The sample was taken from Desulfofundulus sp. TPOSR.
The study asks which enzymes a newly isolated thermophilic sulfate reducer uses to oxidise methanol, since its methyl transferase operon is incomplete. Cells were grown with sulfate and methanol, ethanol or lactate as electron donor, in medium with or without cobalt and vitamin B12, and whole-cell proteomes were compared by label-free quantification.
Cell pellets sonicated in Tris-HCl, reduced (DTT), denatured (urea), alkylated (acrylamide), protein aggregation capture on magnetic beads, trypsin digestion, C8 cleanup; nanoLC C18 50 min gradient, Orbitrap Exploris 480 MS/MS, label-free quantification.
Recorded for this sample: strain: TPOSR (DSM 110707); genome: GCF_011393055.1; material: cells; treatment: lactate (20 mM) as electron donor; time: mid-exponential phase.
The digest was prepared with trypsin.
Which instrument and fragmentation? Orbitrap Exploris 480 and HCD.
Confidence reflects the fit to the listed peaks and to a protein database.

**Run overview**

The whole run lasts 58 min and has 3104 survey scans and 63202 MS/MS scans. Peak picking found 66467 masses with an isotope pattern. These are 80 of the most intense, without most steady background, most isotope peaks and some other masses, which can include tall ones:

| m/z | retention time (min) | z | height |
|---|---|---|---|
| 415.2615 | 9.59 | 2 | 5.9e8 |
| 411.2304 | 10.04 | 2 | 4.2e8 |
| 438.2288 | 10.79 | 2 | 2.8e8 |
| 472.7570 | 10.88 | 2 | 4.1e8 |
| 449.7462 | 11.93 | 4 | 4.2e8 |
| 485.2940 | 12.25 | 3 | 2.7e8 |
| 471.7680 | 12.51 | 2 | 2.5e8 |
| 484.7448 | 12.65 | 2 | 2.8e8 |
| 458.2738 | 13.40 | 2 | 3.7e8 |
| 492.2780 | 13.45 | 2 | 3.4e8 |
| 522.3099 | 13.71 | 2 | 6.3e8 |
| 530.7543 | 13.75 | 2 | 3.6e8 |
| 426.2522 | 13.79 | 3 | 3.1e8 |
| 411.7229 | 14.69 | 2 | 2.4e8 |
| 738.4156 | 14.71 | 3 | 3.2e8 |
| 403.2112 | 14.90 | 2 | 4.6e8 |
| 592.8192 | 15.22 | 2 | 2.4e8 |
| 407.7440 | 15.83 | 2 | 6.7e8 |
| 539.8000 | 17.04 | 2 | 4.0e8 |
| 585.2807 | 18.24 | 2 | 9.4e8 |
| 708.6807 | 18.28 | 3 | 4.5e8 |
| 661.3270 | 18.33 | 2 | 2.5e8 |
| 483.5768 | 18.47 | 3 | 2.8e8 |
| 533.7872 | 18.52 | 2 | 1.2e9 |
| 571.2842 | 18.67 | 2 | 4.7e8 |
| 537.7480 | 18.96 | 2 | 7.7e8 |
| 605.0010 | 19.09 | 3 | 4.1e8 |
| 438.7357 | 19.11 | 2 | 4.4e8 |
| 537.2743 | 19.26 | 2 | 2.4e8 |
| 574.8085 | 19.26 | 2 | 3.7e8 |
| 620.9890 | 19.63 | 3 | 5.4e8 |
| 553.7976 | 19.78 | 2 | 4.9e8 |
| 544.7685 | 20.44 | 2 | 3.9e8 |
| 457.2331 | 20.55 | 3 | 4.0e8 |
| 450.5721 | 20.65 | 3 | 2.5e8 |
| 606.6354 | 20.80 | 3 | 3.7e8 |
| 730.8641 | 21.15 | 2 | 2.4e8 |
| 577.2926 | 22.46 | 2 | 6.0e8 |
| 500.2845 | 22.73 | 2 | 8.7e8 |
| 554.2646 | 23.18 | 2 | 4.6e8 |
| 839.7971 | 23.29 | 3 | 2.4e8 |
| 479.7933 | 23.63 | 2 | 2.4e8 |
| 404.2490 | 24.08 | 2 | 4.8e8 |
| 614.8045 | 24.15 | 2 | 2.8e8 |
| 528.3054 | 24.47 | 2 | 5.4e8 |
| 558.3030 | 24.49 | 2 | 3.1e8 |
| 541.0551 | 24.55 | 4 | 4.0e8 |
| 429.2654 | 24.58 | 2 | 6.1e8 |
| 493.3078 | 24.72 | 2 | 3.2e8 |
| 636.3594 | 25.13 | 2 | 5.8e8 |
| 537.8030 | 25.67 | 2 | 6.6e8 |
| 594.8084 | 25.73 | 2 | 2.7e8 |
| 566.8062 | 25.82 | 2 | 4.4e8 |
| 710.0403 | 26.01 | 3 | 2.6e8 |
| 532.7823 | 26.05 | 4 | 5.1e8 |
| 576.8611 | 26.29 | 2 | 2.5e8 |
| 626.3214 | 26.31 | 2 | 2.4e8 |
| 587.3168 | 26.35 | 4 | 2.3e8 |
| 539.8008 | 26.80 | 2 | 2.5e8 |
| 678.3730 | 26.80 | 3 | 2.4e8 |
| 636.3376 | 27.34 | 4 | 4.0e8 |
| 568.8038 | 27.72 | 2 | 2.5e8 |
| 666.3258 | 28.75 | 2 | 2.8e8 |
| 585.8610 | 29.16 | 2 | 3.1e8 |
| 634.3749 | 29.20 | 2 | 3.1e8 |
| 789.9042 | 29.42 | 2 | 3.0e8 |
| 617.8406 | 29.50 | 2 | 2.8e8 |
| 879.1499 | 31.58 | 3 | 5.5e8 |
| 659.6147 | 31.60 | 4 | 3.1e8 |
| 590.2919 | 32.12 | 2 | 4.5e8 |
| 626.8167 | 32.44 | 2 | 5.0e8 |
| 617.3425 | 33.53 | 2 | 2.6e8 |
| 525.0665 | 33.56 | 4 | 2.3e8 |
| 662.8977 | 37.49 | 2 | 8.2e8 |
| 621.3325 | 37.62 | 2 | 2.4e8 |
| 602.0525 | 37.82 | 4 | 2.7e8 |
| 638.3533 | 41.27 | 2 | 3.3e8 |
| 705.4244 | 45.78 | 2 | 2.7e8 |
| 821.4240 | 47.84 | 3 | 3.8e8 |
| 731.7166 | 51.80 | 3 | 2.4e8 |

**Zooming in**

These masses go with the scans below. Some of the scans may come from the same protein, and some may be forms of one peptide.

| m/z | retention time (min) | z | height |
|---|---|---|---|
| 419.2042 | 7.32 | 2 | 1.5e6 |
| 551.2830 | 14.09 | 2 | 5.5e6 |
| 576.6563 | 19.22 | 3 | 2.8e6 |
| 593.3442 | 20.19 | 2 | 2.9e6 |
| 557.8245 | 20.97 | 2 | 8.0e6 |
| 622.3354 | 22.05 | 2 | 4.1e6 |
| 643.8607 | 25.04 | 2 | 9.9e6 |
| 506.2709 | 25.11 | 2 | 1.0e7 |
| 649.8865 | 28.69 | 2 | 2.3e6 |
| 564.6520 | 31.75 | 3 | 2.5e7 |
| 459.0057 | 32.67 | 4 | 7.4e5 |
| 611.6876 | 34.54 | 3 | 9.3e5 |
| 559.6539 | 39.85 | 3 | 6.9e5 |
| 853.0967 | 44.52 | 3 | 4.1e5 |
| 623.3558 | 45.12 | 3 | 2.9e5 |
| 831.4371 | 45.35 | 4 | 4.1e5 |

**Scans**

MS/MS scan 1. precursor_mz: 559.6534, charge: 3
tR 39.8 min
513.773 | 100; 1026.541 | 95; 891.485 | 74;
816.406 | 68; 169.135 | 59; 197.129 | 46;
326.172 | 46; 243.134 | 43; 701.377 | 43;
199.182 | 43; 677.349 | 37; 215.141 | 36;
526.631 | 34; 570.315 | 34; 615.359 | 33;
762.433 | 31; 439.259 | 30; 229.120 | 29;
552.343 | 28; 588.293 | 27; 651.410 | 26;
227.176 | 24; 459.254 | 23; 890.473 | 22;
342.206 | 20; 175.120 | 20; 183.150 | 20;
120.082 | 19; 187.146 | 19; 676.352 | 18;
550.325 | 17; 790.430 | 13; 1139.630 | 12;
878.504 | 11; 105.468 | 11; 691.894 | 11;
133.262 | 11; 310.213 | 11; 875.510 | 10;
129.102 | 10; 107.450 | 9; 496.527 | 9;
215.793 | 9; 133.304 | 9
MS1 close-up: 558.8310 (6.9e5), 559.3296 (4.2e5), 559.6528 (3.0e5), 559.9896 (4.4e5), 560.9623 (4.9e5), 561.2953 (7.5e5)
Rank 1: VPVEILPIDLEHFR
Certainty: firm
Other possibilities: none close
Peak identities: 175.12: y1; 459.25: y3; 588.29: y4; 701.38: y5; 816.41: y6; 1026.54: y8; 513.77: y8++; 1139.63: y9; 570.32: y9++; 526.63: y13+++; 197.13: b2; 651.41: b6; 169.14: a2; 199.18: int(IL-CO); 215.14: int(EI-CO); 227.18: int(IL); 229.12: int(VE); 243.13: int(EI); 326.17: int(PVE); 342.21: int(VEI); 439.26: int(PVEI); 552.34: int(PVEIL); 120.08: F immonium

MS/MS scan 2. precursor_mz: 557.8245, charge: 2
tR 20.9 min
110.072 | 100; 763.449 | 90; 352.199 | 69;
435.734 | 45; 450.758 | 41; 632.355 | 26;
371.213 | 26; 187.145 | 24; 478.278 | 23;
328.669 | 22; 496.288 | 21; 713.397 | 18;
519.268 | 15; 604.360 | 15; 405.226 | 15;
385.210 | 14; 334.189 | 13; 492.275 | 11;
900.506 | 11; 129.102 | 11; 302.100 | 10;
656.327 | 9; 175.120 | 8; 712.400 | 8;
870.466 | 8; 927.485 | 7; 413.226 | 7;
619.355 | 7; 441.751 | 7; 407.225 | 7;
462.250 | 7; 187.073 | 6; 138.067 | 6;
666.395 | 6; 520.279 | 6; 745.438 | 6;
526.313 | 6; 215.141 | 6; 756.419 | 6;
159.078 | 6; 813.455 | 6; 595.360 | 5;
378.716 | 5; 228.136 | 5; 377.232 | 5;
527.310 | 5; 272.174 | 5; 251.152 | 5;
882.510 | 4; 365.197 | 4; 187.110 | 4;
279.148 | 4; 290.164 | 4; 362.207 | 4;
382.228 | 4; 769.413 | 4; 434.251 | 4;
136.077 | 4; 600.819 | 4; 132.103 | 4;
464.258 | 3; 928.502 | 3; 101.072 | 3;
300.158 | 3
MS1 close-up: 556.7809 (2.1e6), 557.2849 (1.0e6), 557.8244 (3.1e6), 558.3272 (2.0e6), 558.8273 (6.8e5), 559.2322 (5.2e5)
Rank 1: TLHPAVHGGIL
Certainty: firm
Other possibilities: none close
Peak identities: 132.10: y1; 496.29: y5; 595.36: y6; 666.40: y7; 763.45: y8; 382.23: y8++; 900.51: y9; 450.76: y9++; 215.14: b2; 352.20: b3; 520.28: b5; 619.36: b6; 756.42: b7; 378.72: b7++; 407.23: b8++; 870.47: b9; 435.73: b9++; 492.28: b10++; 334.19: b3-H2O; 187.15: a2; 228.14: int(GGI); 251.15: int(LH); 365.20: int(AVHG); 405.23: int(HPAV); 462.25: int(PAVHG); 519.27: int(PAVHGG); 110.07: H immonium

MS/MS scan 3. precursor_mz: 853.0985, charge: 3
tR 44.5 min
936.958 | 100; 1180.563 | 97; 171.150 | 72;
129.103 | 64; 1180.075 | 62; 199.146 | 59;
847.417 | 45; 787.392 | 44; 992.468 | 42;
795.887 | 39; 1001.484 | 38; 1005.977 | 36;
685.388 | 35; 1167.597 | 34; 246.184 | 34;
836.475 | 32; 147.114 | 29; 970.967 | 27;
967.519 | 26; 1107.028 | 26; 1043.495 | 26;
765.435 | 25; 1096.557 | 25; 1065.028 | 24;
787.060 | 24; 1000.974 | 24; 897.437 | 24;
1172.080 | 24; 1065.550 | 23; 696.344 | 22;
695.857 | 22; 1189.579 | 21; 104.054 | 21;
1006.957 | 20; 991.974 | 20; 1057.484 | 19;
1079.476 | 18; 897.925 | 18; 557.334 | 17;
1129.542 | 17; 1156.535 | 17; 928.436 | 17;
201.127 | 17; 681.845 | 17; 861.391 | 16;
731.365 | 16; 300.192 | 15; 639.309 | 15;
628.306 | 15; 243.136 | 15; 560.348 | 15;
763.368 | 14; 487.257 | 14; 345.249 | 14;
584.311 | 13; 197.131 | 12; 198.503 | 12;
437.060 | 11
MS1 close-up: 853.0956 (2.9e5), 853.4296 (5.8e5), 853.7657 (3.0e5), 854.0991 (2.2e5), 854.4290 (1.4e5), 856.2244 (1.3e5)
Rank 1: VVTEKQPSEEQLAEMAFAMAVVK with a sodium ion in place of a proton (+21.982 Da) (unlocalised)
Certainty: good
Other possibilities: none close
Peak identities: 147.11: y1; 246.18: y2; 345.25: y3; 765.44: y7; 836.48: y8; 967.52: y9; 1096.56: y10; 1167.60: y11; 584.31: y11++; 936.96: y17++; 1000.97: y18++; 1065.03: y19++; 1129.54: y20++; 1180.08: y21++; 199.15: b2; 300.19: b3; 557.33: b5; 685.39: b6; 639.31: b11++; 695.86: b12++; 731.37: b13++; 795.89: b14++; 861.39: b15++; 1005.98: b18++; 1107.03: b20++; 1156.54: b21++; 129.10: y1-H2O; 696.34: y13-NH3++; 928.44: y17-NH3++; 991.97: y18-H2O++; 992.47: y18-NH3++; 171.15: a2; 847.42: precursor-NH3+++; 201.13: int(VT); 487.26: int(TEKQ); 104.05: M immonium; 1001.48: y18++ 13C

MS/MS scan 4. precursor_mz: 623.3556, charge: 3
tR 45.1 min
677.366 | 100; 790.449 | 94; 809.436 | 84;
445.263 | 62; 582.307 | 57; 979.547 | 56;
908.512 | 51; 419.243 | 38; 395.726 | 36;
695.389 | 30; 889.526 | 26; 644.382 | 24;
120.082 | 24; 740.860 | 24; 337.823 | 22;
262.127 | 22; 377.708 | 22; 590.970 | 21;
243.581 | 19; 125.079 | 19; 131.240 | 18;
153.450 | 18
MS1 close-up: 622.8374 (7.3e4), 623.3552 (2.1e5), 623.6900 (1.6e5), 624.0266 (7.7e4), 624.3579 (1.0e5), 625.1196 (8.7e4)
Rank 1: HITPIDIVAVNLYPFR
Certainty: firm
Other possibilities: none close
Peak identities: 419.24: y3; 582.31: y4; 695.39: y5; 809.44: y6; 908.51: y7; 979.55: y8; 677.37: b6; 790.45: b7; 395.73: b7++; 889.53: b8; 445.26: b8++; 120.08: F immonium

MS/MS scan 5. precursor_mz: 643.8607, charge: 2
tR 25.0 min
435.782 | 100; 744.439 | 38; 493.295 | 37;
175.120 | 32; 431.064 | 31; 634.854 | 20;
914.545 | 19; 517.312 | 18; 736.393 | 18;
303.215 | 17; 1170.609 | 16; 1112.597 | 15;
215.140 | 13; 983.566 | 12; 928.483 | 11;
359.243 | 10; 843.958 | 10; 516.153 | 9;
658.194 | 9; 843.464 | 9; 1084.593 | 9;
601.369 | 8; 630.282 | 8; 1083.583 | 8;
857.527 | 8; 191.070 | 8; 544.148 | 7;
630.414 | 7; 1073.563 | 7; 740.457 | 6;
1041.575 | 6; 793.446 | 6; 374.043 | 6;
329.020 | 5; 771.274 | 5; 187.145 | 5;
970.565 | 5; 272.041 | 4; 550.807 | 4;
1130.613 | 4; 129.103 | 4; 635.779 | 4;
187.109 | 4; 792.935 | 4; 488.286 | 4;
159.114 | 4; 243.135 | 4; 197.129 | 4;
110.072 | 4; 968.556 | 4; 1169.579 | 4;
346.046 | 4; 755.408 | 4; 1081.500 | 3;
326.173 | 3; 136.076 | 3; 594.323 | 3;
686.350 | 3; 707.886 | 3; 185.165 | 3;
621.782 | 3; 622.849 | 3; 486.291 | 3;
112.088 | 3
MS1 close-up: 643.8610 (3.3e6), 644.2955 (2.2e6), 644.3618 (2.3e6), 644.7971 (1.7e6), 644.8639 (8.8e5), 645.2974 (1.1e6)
Rank 1: VSDDLRLELAR
Certainty: firm
Other possibilities: none close
Peak identities: 175.12: y1; 359.24: y3; 488.29: y4; 601.37: y5; 435.78: y7++; 493.30: y8++; 550.81: y9++; 594.32: y10++; 187.11: b2; 686.35: b6; 928.48: b8; 1041.58: b9; 1112.60: b10; 968.56: y8-NH3; 1083.58: y9-NH3; 1170.61: y10-NH3; 159.11: a2; 634.85: precursor-H2O++; 215.14: int(LE-CO); 243.14: int(LE); 112.09: R-NH3 immonium; 1084.59: y9-NH3 13C

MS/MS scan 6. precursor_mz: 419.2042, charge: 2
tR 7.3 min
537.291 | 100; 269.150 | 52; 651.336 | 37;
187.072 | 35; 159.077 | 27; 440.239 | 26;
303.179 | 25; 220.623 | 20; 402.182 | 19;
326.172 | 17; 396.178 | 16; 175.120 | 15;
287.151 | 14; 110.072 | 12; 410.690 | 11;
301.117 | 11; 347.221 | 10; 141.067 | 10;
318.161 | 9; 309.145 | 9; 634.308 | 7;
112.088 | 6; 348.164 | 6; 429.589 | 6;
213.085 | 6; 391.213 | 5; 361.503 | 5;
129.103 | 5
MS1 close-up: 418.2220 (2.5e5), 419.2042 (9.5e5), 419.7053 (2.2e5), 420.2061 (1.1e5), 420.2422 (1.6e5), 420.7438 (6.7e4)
Rank 1: GENPHQR
Certainty: firm
Other possibilities: none close
Peak identities: 175.12: y1; 303.18: y2; 440.24: y3; 537.29: y4; 269.15: y4++; 651.34: y5; 326.17: y5++; 187.07: b2; 301.12: b3; 634.31: y5-NH3; 159.08: a2; 410.69: precursor-NH3++; 110.07: H immonium; 112.09: R-NH3 immonium

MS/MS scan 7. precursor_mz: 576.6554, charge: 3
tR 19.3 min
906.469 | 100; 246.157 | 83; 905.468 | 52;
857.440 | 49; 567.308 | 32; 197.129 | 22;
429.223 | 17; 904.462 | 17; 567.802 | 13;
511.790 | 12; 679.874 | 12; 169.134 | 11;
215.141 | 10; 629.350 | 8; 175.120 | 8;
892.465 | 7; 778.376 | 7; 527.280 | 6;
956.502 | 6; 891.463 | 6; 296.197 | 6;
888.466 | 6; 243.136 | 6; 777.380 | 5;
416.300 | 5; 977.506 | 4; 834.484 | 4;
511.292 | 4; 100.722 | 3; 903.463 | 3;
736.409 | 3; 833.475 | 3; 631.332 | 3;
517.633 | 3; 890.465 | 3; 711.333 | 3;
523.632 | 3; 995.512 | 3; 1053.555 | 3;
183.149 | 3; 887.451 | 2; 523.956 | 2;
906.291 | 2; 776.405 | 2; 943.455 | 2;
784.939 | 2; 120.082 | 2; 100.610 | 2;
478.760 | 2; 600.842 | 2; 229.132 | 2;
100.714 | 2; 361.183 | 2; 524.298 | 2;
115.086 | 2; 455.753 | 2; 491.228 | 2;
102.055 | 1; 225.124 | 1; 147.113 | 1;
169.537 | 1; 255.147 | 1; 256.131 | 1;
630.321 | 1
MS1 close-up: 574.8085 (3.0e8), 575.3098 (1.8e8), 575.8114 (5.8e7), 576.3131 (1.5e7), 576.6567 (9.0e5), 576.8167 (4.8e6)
Rank 1: TGPLTGPSTDRLDIRK with an M+1 precursor
Certainty: good
Other possibilities: none close
Peak identities: 147.11: y1; 416.30: y3; 600.84: y10++; 629.35: y11++; 679.87: y12++; 736.41: y13++; 784.94: y14++; 523.63: y14+++; 256.13: b3; 527.28: b6

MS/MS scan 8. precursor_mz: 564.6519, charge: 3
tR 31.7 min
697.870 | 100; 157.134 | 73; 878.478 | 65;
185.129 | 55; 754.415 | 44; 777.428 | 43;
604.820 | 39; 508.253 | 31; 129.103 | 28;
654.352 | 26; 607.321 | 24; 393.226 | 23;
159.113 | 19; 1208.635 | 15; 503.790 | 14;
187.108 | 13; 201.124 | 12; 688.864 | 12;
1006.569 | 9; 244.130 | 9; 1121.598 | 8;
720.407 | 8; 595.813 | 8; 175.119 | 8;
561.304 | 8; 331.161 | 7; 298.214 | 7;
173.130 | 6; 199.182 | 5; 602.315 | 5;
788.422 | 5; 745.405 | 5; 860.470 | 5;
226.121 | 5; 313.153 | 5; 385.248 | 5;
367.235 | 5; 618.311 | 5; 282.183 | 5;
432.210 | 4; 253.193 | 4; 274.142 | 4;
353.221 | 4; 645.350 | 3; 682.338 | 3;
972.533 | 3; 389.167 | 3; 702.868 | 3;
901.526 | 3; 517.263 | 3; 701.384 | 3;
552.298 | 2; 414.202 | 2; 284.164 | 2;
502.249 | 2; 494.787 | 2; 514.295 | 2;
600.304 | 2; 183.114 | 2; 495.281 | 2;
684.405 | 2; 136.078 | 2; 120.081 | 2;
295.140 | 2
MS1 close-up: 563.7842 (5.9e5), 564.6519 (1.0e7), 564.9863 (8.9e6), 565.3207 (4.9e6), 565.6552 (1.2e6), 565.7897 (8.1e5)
Rank 1: ALISVSDKTGLVDFAR
Certainty: firm
Other possibilities: none close
Peak identities: 175.12: y1; 393.23: y3; 508.25: y4; 607.32: y5; 720.41: y6; 777.43: y7; 878.48: y8; 1006.57: y9; 503.79: y9++; 1121.60: y10; 561.30: y10++; 1208.64: y11; 604.82: y11++; 654.35: y12++; 697.87: y13++; 754.42: y14++; 185.13: b2; 298.21: b3; 385.25: b4; 972.53: b10; 860.47: y8-H2O; 494.79: y9-H2O++; 495.28: y9-NH3++; 552.30: y10-H2O++; 595.81: y11-H2O++; 645.35: y12-H2O++; 688.86: y13-H2O++; 745.41: y14-H2O++; 367.24: b4-H2O; 157.13: a2; 159.11: int(SV-CO); 173.13: int(IS-CO); 183.11: int(IS-H2O); 187.11: int(SV); 201.12: int(IS); 244.13: int(DK); 274.14: int(SVS); 313.15: int(SDK-H2O); 331.16: int(SDK); 389.17: int(SVSD); 432.21: int(SDKT); 120.08: F immonium

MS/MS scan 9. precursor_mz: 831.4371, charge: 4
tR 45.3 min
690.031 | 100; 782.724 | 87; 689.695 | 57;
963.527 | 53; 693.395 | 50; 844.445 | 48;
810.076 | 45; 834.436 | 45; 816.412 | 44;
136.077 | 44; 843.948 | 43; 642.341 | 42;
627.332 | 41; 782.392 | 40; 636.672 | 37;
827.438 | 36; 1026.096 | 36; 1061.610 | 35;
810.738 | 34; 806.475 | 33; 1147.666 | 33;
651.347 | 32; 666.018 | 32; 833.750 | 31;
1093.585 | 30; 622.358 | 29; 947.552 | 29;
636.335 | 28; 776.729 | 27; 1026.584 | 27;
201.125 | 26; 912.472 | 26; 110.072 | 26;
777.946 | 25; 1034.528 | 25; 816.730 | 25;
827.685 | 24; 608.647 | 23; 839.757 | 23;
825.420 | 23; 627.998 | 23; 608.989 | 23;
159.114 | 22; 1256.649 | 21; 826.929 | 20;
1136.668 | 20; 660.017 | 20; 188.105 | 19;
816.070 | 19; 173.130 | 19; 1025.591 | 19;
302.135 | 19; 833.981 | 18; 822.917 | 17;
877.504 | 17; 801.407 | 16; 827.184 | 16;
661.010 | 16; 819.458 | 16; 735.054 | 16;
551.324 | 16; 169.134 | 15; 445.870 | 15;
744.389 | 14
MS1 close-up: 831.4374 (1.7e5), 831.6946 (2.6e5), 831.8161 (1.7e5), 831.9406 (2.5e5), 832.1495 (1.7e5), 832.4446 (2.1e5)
Rank 1: VSDDLRLELAREAFAHTAAYDTAIAAYLQK
Certainty: good
Other possibilities: none close
Peak identities: 551.32: y4; 622.36: y5; 693.40: y6; 806.48: y7; 877.50: y8; 1093.59: y10; 1256.65: y11; 302.14: b3; 843.95: b15++; 912.47: b16++; 608.65: b16+++; 642.34: b17+++; 666.02: b18+++; 689.70: b19+++; 782.39: b21+++; 816.07: b22+++; 839.76: b23+++; 159.11: a2; 826.93: precursor-H2O++++; 827.18: precursor-NH3++++; 110.07: H immonium; 136.08: Y immonium; 690.03: b19+++ 13C; 782.72: b21+++ 13C; 827.44: precursor-NH3++++ 13C; 827.69: precursor-NH3++++ 13C2; 844.45: b15++ 13C

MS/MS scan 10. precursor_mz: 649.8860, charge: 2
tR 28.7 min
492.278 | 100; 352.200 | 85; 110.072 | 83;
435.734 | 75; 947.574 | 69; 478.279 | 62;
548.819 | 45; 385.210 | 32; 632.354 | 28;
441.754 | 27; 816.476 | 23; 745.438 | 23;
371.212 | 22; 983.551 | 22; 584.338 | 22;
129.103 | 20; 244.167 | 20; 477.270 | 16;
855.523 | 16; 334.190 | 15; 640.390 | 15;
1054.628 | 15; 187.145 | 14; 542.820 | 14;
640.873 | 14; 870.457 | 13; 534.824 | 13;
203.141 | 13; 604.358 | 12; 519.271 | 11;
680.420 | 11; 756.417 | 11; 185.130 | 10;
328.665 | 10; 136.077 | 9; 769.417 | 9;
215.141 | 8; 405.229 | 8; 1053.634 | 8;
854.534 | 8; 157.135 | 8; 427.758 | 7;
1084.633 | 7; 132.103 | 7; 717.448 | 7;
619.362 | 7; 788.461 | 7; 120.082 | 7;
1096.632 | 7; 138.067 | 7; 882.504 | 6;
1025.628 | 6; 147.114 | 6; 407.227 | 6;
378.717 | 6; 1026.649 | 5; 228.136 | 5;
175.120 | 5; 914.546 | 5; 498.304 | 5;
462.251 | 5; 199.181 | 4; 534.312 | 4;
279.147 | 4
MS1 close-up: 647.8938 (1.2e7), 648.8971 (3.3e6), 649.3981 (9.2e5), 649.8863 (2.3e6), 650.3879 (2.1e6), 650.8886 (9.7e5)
Compared with scan 2, the neutral mass is about 184.12 Da heavier. Shared peaks include that scan's b6, b7, b7++, b8++, b9, b9++, b10++ and y1. Shifted by that mass, divided by the ion's charge: that scan's y5 to 680.42 (y7 here), y8 to 947.57 (y10 here), y9 to 1084.63 (y11 here), y9++ to 542.82 (y11++ here).
Rank 1: TLHPAVHGGILAL
Certainty: firm
Other possibilities: none close
Peak identities: 132.10: y1; 203.14: y2; 680.42: y7; 947.57: y10; 1084.63: y11; 542.82: y11++; 215.14: b2; 352.20: b3; 619.36: b6; 756.42: b7; 378.72: b7++; 407.23: b8++; 870.46: b9; 435.73: b9++; 983.55: b10; 492.28: b10++; 1096.63: b11; 548.82: b11++; 584.34: b12++; 185.13: y2-H2O; 334.19: b3-H2O; 187.15: a2; 640.87: precursor-H2O++; 228.14: int(GGI); 405.23: int(HPAV); 462.25: int(PAVHG); 519.27: int(PAVHGG); 110.07: H immonium

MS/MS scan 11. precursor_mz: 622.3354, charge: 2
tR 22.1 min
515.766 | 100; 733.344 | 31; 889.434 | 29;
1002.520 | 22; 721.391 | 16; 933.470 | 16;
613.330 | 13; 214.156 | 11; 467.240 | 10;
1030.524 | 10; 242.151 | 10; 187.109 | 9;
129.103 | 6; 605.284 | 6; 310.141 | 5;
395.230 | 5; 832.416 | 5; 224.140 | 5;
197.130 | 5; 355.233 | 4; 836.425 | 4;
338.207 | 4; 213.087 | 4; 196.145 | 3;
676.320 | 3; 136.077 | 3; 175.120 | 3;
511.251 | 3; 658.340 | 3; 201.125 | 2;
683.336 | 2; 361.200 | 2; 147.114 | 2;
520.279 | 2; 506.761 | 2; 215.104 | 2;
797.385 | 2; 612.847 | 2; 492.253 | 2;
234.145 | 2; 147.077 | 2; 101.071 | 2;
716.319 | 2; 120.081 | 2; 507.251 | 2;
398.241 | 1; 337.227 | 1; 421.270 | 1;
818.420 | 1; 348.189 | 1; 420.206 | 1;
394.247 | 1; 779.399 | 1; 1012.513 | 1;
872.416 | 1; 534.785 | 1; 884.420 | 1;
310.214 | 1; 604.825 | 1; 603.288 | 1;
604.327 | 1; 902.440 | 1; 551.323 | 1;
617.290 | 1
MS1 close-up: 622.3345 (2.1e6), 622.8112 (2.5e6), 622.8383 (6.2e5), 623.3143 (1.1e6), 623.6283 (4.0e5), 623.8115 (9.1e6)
Rank 1: QLIGVGAGQMNR
Certainty: firm
Other possibilities: none close
Peak identities: 175.12: y1; 420.21: y3; 605.28: y5; 676.32: y6; 733.34: y7; 832.42: y8; 889.43: y9; 1002.52: y10; 242.15: b2; 355.23: b3; 716.32: y7-NH3; 872.42: y9-NH3; 224.14: b2-H2O; 337.23: b3-H2O; 338.21: b3-NH3; 394.25: b4-H2O; 395.23: b4-NH3; 551.32: b6-NH3; 101.07: a1; 214.16: a2; 613.33: precursor-H2O++
Further peaks fit a co-eluting peptide: DVPPDPIYNSK/2 at m/z 622.81, with 147.11: y1; 215.10: b2; 234.15: y2; 348.19: y3; 511.25: y4; 721.39: y6; 933.47: y8; 1030.52: y9

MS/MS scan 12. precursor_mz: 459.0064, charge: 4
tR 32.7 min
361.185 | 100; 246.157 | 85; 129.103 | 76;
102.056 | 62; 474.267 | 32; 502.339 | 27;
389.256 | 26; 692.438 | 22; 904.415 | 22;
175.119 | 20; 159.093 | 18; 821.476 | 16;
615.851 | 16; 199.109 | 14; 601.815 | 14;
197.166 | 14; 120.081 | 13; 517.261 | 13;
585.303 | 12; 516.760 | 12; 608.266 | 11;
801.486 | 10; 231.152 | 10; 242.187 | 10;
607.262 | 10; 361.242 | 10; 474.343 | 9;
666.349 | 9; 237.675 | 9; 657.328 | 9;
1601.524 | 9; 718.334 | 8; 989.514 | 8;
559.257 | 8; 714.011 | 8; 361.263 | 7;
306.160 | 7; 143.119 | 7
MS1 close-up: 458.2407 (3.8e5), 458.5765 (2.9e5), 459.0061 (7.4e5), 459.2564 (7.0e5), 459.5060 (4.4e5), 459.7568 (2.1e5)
Rank 1: KIFIEGLKWDEIDAR
Certainty: firm
Other possibilities: none close
Peak identities: 175.12: y1; 246.16: y2; 361.19: y3; 474.27: y4; 718.33: y6; 904.42: y7; 516.76: y8++; 601.82: y10++; 242.19: b2; 389.26: b3; 502.34: b4; 801.49: b7; 615.85: b10++; 585.30: y5-H2O; 657.33: y11-H2O++; 361.26: a3; 474.34: a4; 102.06: E immonium; 120.08: F immonium; 159.09: W immonium; 517.26: y8++ 13C

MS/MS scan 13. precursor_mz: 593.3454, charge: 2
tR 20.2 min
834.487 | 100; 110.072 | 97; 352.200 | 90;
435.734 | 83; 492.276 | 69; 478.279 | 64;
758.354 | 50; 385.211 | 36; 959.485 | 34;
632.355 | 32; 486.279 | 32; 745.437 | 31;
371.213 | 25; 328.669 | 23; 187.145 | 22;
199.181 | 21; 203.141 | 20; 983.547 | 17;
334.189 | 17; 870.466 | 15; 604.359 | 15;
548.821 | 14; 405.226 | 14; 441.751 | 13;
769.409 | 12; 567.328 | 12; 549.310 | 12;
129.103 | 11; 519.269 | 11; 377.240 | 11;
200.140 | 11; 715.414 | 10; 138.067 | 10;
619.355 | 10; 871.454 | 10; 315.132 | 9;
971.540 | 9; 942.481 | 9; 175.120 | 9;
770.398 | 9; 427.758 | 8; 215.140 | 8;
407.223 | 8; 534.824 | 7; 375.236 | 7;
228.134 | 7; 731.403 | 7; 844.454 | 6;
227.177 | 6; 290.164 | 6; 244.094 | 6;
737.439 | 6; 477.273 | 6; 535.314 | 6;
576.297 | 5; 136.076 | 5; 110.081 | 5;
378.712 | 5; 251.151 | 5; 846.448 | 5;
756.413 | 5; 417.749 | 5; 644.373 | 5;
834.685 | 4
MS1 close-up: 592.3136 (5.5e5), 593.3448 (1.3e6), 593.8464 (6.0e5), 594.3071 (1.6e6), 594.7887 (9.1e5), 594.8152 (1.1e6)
Relative to scan 2, this peptide measures about 71.04 Da heavier. The peaks in common include that scan's b3, b6, b7, b7++, b8++, b9, b9++ and b10++. Moved by the same mass, divided by the ion's charge: that scan's y1 to 203.14 (y2 here), y5 to 567.33 (y6 here), y7 to 737.44 (y8 here), y8 to 834.49 (y9 here), y8++ to 417.75 (y9++ here).
Rank 1: TLHPAVHGGILA
Certainty: firm
Other possibilities: none close
Peak identities: 203.14: y2; 567.33: y6; 737.44: y8; 834.49: y9; 417.75: y9++; 971.54: y10; 486.28: y10++; 215.14: b2; 352.20: b3; 619.36: b6; 756.41: b7; 378.71: b7++; 407.22: b8++; 870.47: b9; 435.73: b9++; 983.55: b10; 492.28: b10++; 548.82: b11++; 334.19: b3-H2O; 187.15: a2; 199.18: int(IL-CO); 227.18: int(IL); 228.13: int(GGI); 251.15: int(LH); 405.23: int(HPAV); 519.27: int(PAVHGG); 110.07: H immonium

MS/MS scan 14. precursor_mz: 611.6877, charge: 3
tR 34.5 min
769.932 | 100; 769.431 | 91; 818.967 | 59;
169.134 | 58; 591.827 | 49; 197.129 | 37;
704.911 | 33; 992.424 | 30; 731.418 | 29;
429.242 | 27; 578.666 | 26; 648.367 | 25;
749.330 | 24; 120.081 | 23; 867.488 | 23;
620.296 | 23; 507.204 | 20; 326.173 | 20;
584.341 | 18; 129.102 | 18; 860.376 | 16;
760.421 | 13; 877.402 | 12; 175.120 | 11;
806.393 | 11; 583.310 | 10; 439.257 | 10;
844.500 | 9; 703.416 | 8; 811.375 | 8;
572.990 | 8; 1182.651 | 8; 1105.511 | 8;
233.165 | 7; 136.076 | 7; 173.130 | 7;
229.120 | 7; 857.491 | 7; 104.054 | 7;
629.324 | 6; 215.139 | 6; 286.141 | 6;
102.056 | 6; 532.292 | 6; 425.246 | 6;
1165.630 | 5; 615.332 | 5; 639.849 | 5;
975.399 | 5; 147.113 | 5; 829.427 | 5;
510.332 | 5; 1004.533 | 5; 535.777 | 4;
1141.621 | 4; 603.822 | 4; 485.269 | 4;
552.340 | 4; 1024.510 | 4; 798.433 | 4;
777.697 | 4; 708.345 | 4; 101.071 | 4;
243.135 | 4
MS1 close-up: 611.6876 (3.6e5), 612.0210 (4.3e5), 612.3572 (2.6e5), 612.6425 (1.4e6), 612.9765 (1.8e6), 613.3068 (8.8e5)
Against scan 1, this peptide measures about 156.10 Da heavier. The peaks in common include scan 1's b2 and y1. Shifted by that mass, divided by the ion's charge: that scan's y8 to 1182.65 (y9 here), y8++ to 591.83 (y9++ here), y9++ to 648.37 (y10++ here), y13+++ to 578.67 (y14+++ here).
Rank 1: VPVEILPIDLEHFRR
Certainty: firm
Other possibilities: none close
Peak identities: 175.12: y1; 429.24: y6++; 1182.65: y9; 591.83: y9++; 648.37: y10++; 704.91: y11++; 769.43: y12++; 818.97: y13++; 867.49: y14++; 578.67: y14+++; 197.13: b2; 425.25: b4; 1165.63: y9-NH3; 583.31: y9-NH3++; 639.85: y10-NH3++; 760.42: y12-H2O++; 169.13: a2; 215.14: int(EI-CO); 229.12: int(VE); 243.14: int(EI); 326.17: int(PVE); 439.26: int(PVEI); 552.34: int(PVEIL); 102.06: E immonium; 120.08: F immonium; 769.93: y12++ 13C

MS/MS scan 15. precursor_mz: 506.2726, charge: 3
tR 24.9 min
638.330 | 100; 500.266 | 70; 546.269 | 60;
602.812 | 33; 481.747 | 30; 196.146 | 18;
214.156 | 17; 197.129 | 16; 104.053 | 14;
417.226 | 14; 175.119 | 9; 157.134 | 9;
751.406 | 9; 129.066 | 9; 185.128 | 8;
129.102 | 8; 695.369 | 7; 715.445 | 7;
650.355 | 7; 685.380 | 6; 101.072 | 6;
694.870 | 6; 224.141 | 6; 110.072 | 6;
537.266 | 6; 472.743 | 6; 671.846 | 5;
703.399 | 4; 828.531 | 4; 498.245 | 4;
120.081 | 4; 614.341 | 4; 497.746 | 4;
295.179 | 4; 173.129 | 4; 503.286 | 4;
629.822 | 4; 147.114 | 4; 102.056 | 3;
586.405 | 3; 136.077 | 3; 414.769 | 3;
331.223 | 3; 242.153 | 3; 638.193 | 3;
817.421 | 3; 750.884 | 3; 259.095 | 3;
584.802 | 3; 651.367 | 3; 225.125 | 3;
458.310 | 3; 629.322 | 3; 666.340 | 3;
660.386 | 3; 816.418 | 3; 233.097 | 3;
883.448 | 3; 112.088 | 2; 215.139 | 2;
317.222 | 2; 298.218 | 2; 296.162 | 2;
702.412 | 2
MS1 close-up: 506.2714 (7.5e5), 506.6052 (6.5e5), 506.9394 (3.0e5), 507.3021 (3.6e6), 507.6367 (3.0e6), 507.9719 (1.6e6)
Rank 1: QIALEEMATQARR
Certainty: firm
Other possibilities: none close
Peak identities: 175.12: y1; 331.22: y2; 702.41: y6; 417.23: y7++; 481.75: y8++; 546.27: y9++; 602.81: y10++; 638.33: y11++; 694.87: y12++; 242.15: b2; 671.85: b12++; 614.34: y5-NH3; 685.38: y6-NH3; 816.42: y7-NH3; 472.74: y8-H2O++; 537.27: y9-H2O++; 629.32: y11-H2O++; 629.82: y11-NH3++; 224.14: b2-H2O; 225.13: b2-NH3; 295.18: b3-H2O; 296.16: b3-NH3; 101.07: a1; 214.16: a2; 500.27: precursor-H2O+++; 157.13: int(IA-CO); 185.13: int(IA); 259.10: int(EE); 102.06: E immonium; 104.05: M immonium; 112.09: R-NH3 immonium; 695.37: y12++ 13C

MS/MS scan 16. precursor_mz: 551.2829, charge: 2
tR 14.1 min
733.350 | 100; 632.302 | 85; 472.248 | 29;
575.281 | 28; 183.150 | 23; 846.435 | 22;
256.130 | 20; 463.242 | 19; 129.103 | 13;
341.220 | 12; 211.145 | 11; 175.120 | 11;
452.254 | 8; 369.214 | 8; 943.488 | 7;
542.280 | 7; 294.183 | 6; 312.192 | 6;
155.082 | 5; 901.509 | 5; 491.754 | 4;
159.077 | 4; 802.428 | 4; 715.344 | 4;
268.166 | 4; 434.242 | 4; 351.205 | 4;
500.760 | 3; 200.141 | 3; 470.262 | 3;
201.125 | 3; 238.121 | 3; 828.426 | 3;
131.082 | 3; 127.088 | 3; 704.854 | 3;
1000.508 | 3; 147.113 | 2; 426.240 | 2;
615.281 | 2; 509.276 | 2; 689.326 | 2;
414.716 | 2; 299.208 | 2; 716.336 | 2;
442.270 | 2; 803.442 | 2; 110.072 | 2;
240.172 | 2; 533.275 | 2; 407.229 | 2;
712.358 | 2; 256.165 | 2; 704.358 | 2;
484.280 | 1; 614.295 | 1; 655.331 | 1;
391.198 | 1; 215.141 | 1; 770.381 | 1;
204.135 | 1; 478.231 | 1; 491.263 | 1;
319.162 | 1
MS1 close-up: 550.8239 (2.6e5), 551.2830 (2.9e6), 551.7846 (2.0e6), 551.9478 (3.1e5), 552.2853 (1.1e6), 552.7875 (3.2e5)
Rank 1: TGPLTGPSTDR
Certainty: firm
Other possibilities: none close
Peak identities: 175.12: y1; 391.20: y3; 478.23: y4; 575.28: y5; 632.30: y6; 733.35: y7; 846.44: y8; 943.49: y9; 472.25: y9++; 1000.51: y10; 500.76: y10++; 159.08: b2; 256.13: b3; 369.21: b4; 470.26: b5; 614.30: y6-H2O; 615.28: y6-NH3; 715.34: y7-H2O; 828.43: y8-H2O; 414.72: y8-H2O++; 463.24: y9-H2O++; 491.75: y10-H2O++; 238.12: b3-H2O; 351.21: b4-H2O; 452.25: b5-H2O; 509.28: b6-H2O; 131.08: a2; 341.22: a4; 442.27: a5; 542.28: precursor-H2O++; 127.09: int(GP-CO); 155.08: int(GP); 183.15: int(PL-CO); 211.15: int(PL); 215.14: int(LT); 268.17: int(GPL); 294.18: int(PLT-H2O); 312.19: int(PLT)

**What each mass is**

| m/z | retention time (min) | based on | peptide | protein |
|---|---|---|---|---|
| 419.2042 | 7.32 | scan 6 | GENPHQR | purH |
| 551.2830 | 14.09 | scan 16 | TGPLTGPSTDR | purH |
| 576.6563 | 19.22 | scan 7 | TGPLTGPSTDRLDIRK with an M+1 precursor | purH |
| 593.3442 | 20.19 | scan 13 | TLHPAVHGGILA | purH |
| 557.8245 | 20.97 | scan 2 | TLHPAVHGGIL | purH |
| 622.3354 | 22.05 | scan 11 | QLIGVGAGQMNR | purH |
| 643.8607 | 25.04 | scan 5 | VSDDLRLELAR | purH |
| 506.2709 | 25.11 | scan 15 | QIALEEMATQARR | UPF0145 protein SAMN02745219_00962 (A0A1M6DLC1) |
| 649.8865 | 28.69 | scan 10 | TLHPAVHGGILAL | purH |
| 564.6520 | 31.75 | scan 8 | ALISVSDKTGLVDFAR | purH |
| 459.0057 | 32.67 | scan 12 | KIFIEGLKWDEIDAR | DUF1638 domain-containing protein (A0A1M6GPN2) |
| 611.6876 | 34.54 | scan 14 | VPVEILPIDLEHFRR | DUF1638 domain-containing protein (A0A1M6GPN2) |
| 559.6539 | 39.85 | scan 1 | VPVEILPIDLEHFR | DUF1638 domain-containing protein (A0A1M6GPN2) |
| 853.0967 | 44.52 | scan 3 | VVTEKQPSEEQLAEMAFAMAVVK, carrying a sodium ion in place of a proton (+21.982 Da) at an undetermined site | purH |
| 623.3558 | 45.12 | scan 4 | HITPIDIVAVNLYPFR | purH |
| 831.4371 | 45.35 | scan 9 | VSDDLRLELAREAFAHTAAYDTAIAAYLQK | purH |

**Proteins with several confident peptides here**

- Scans 1, 12 and 14: 3 peptides of DUF1638 domain-containing protein (SAMN02745219_01781, A0A1M6GPN2, Desulfofundulus thermosubterraneus). These scans cover residues 116-130 and 163-177 of its 188 residues.
- Scans 2, 3, 4, 5, 6, 7, 8, 9, 10, 11, 13 and 16: 12 peptides of Bifunctional purine biosynthesis protein PurH (purH, A0A1M6IV41, Desulfofundulus thermosubterraneus). These scans cover residues 3-18, 63-75, 88-103, 159-188, 213-219, 350-365, 387-409 and 423-434 of its 510 residues.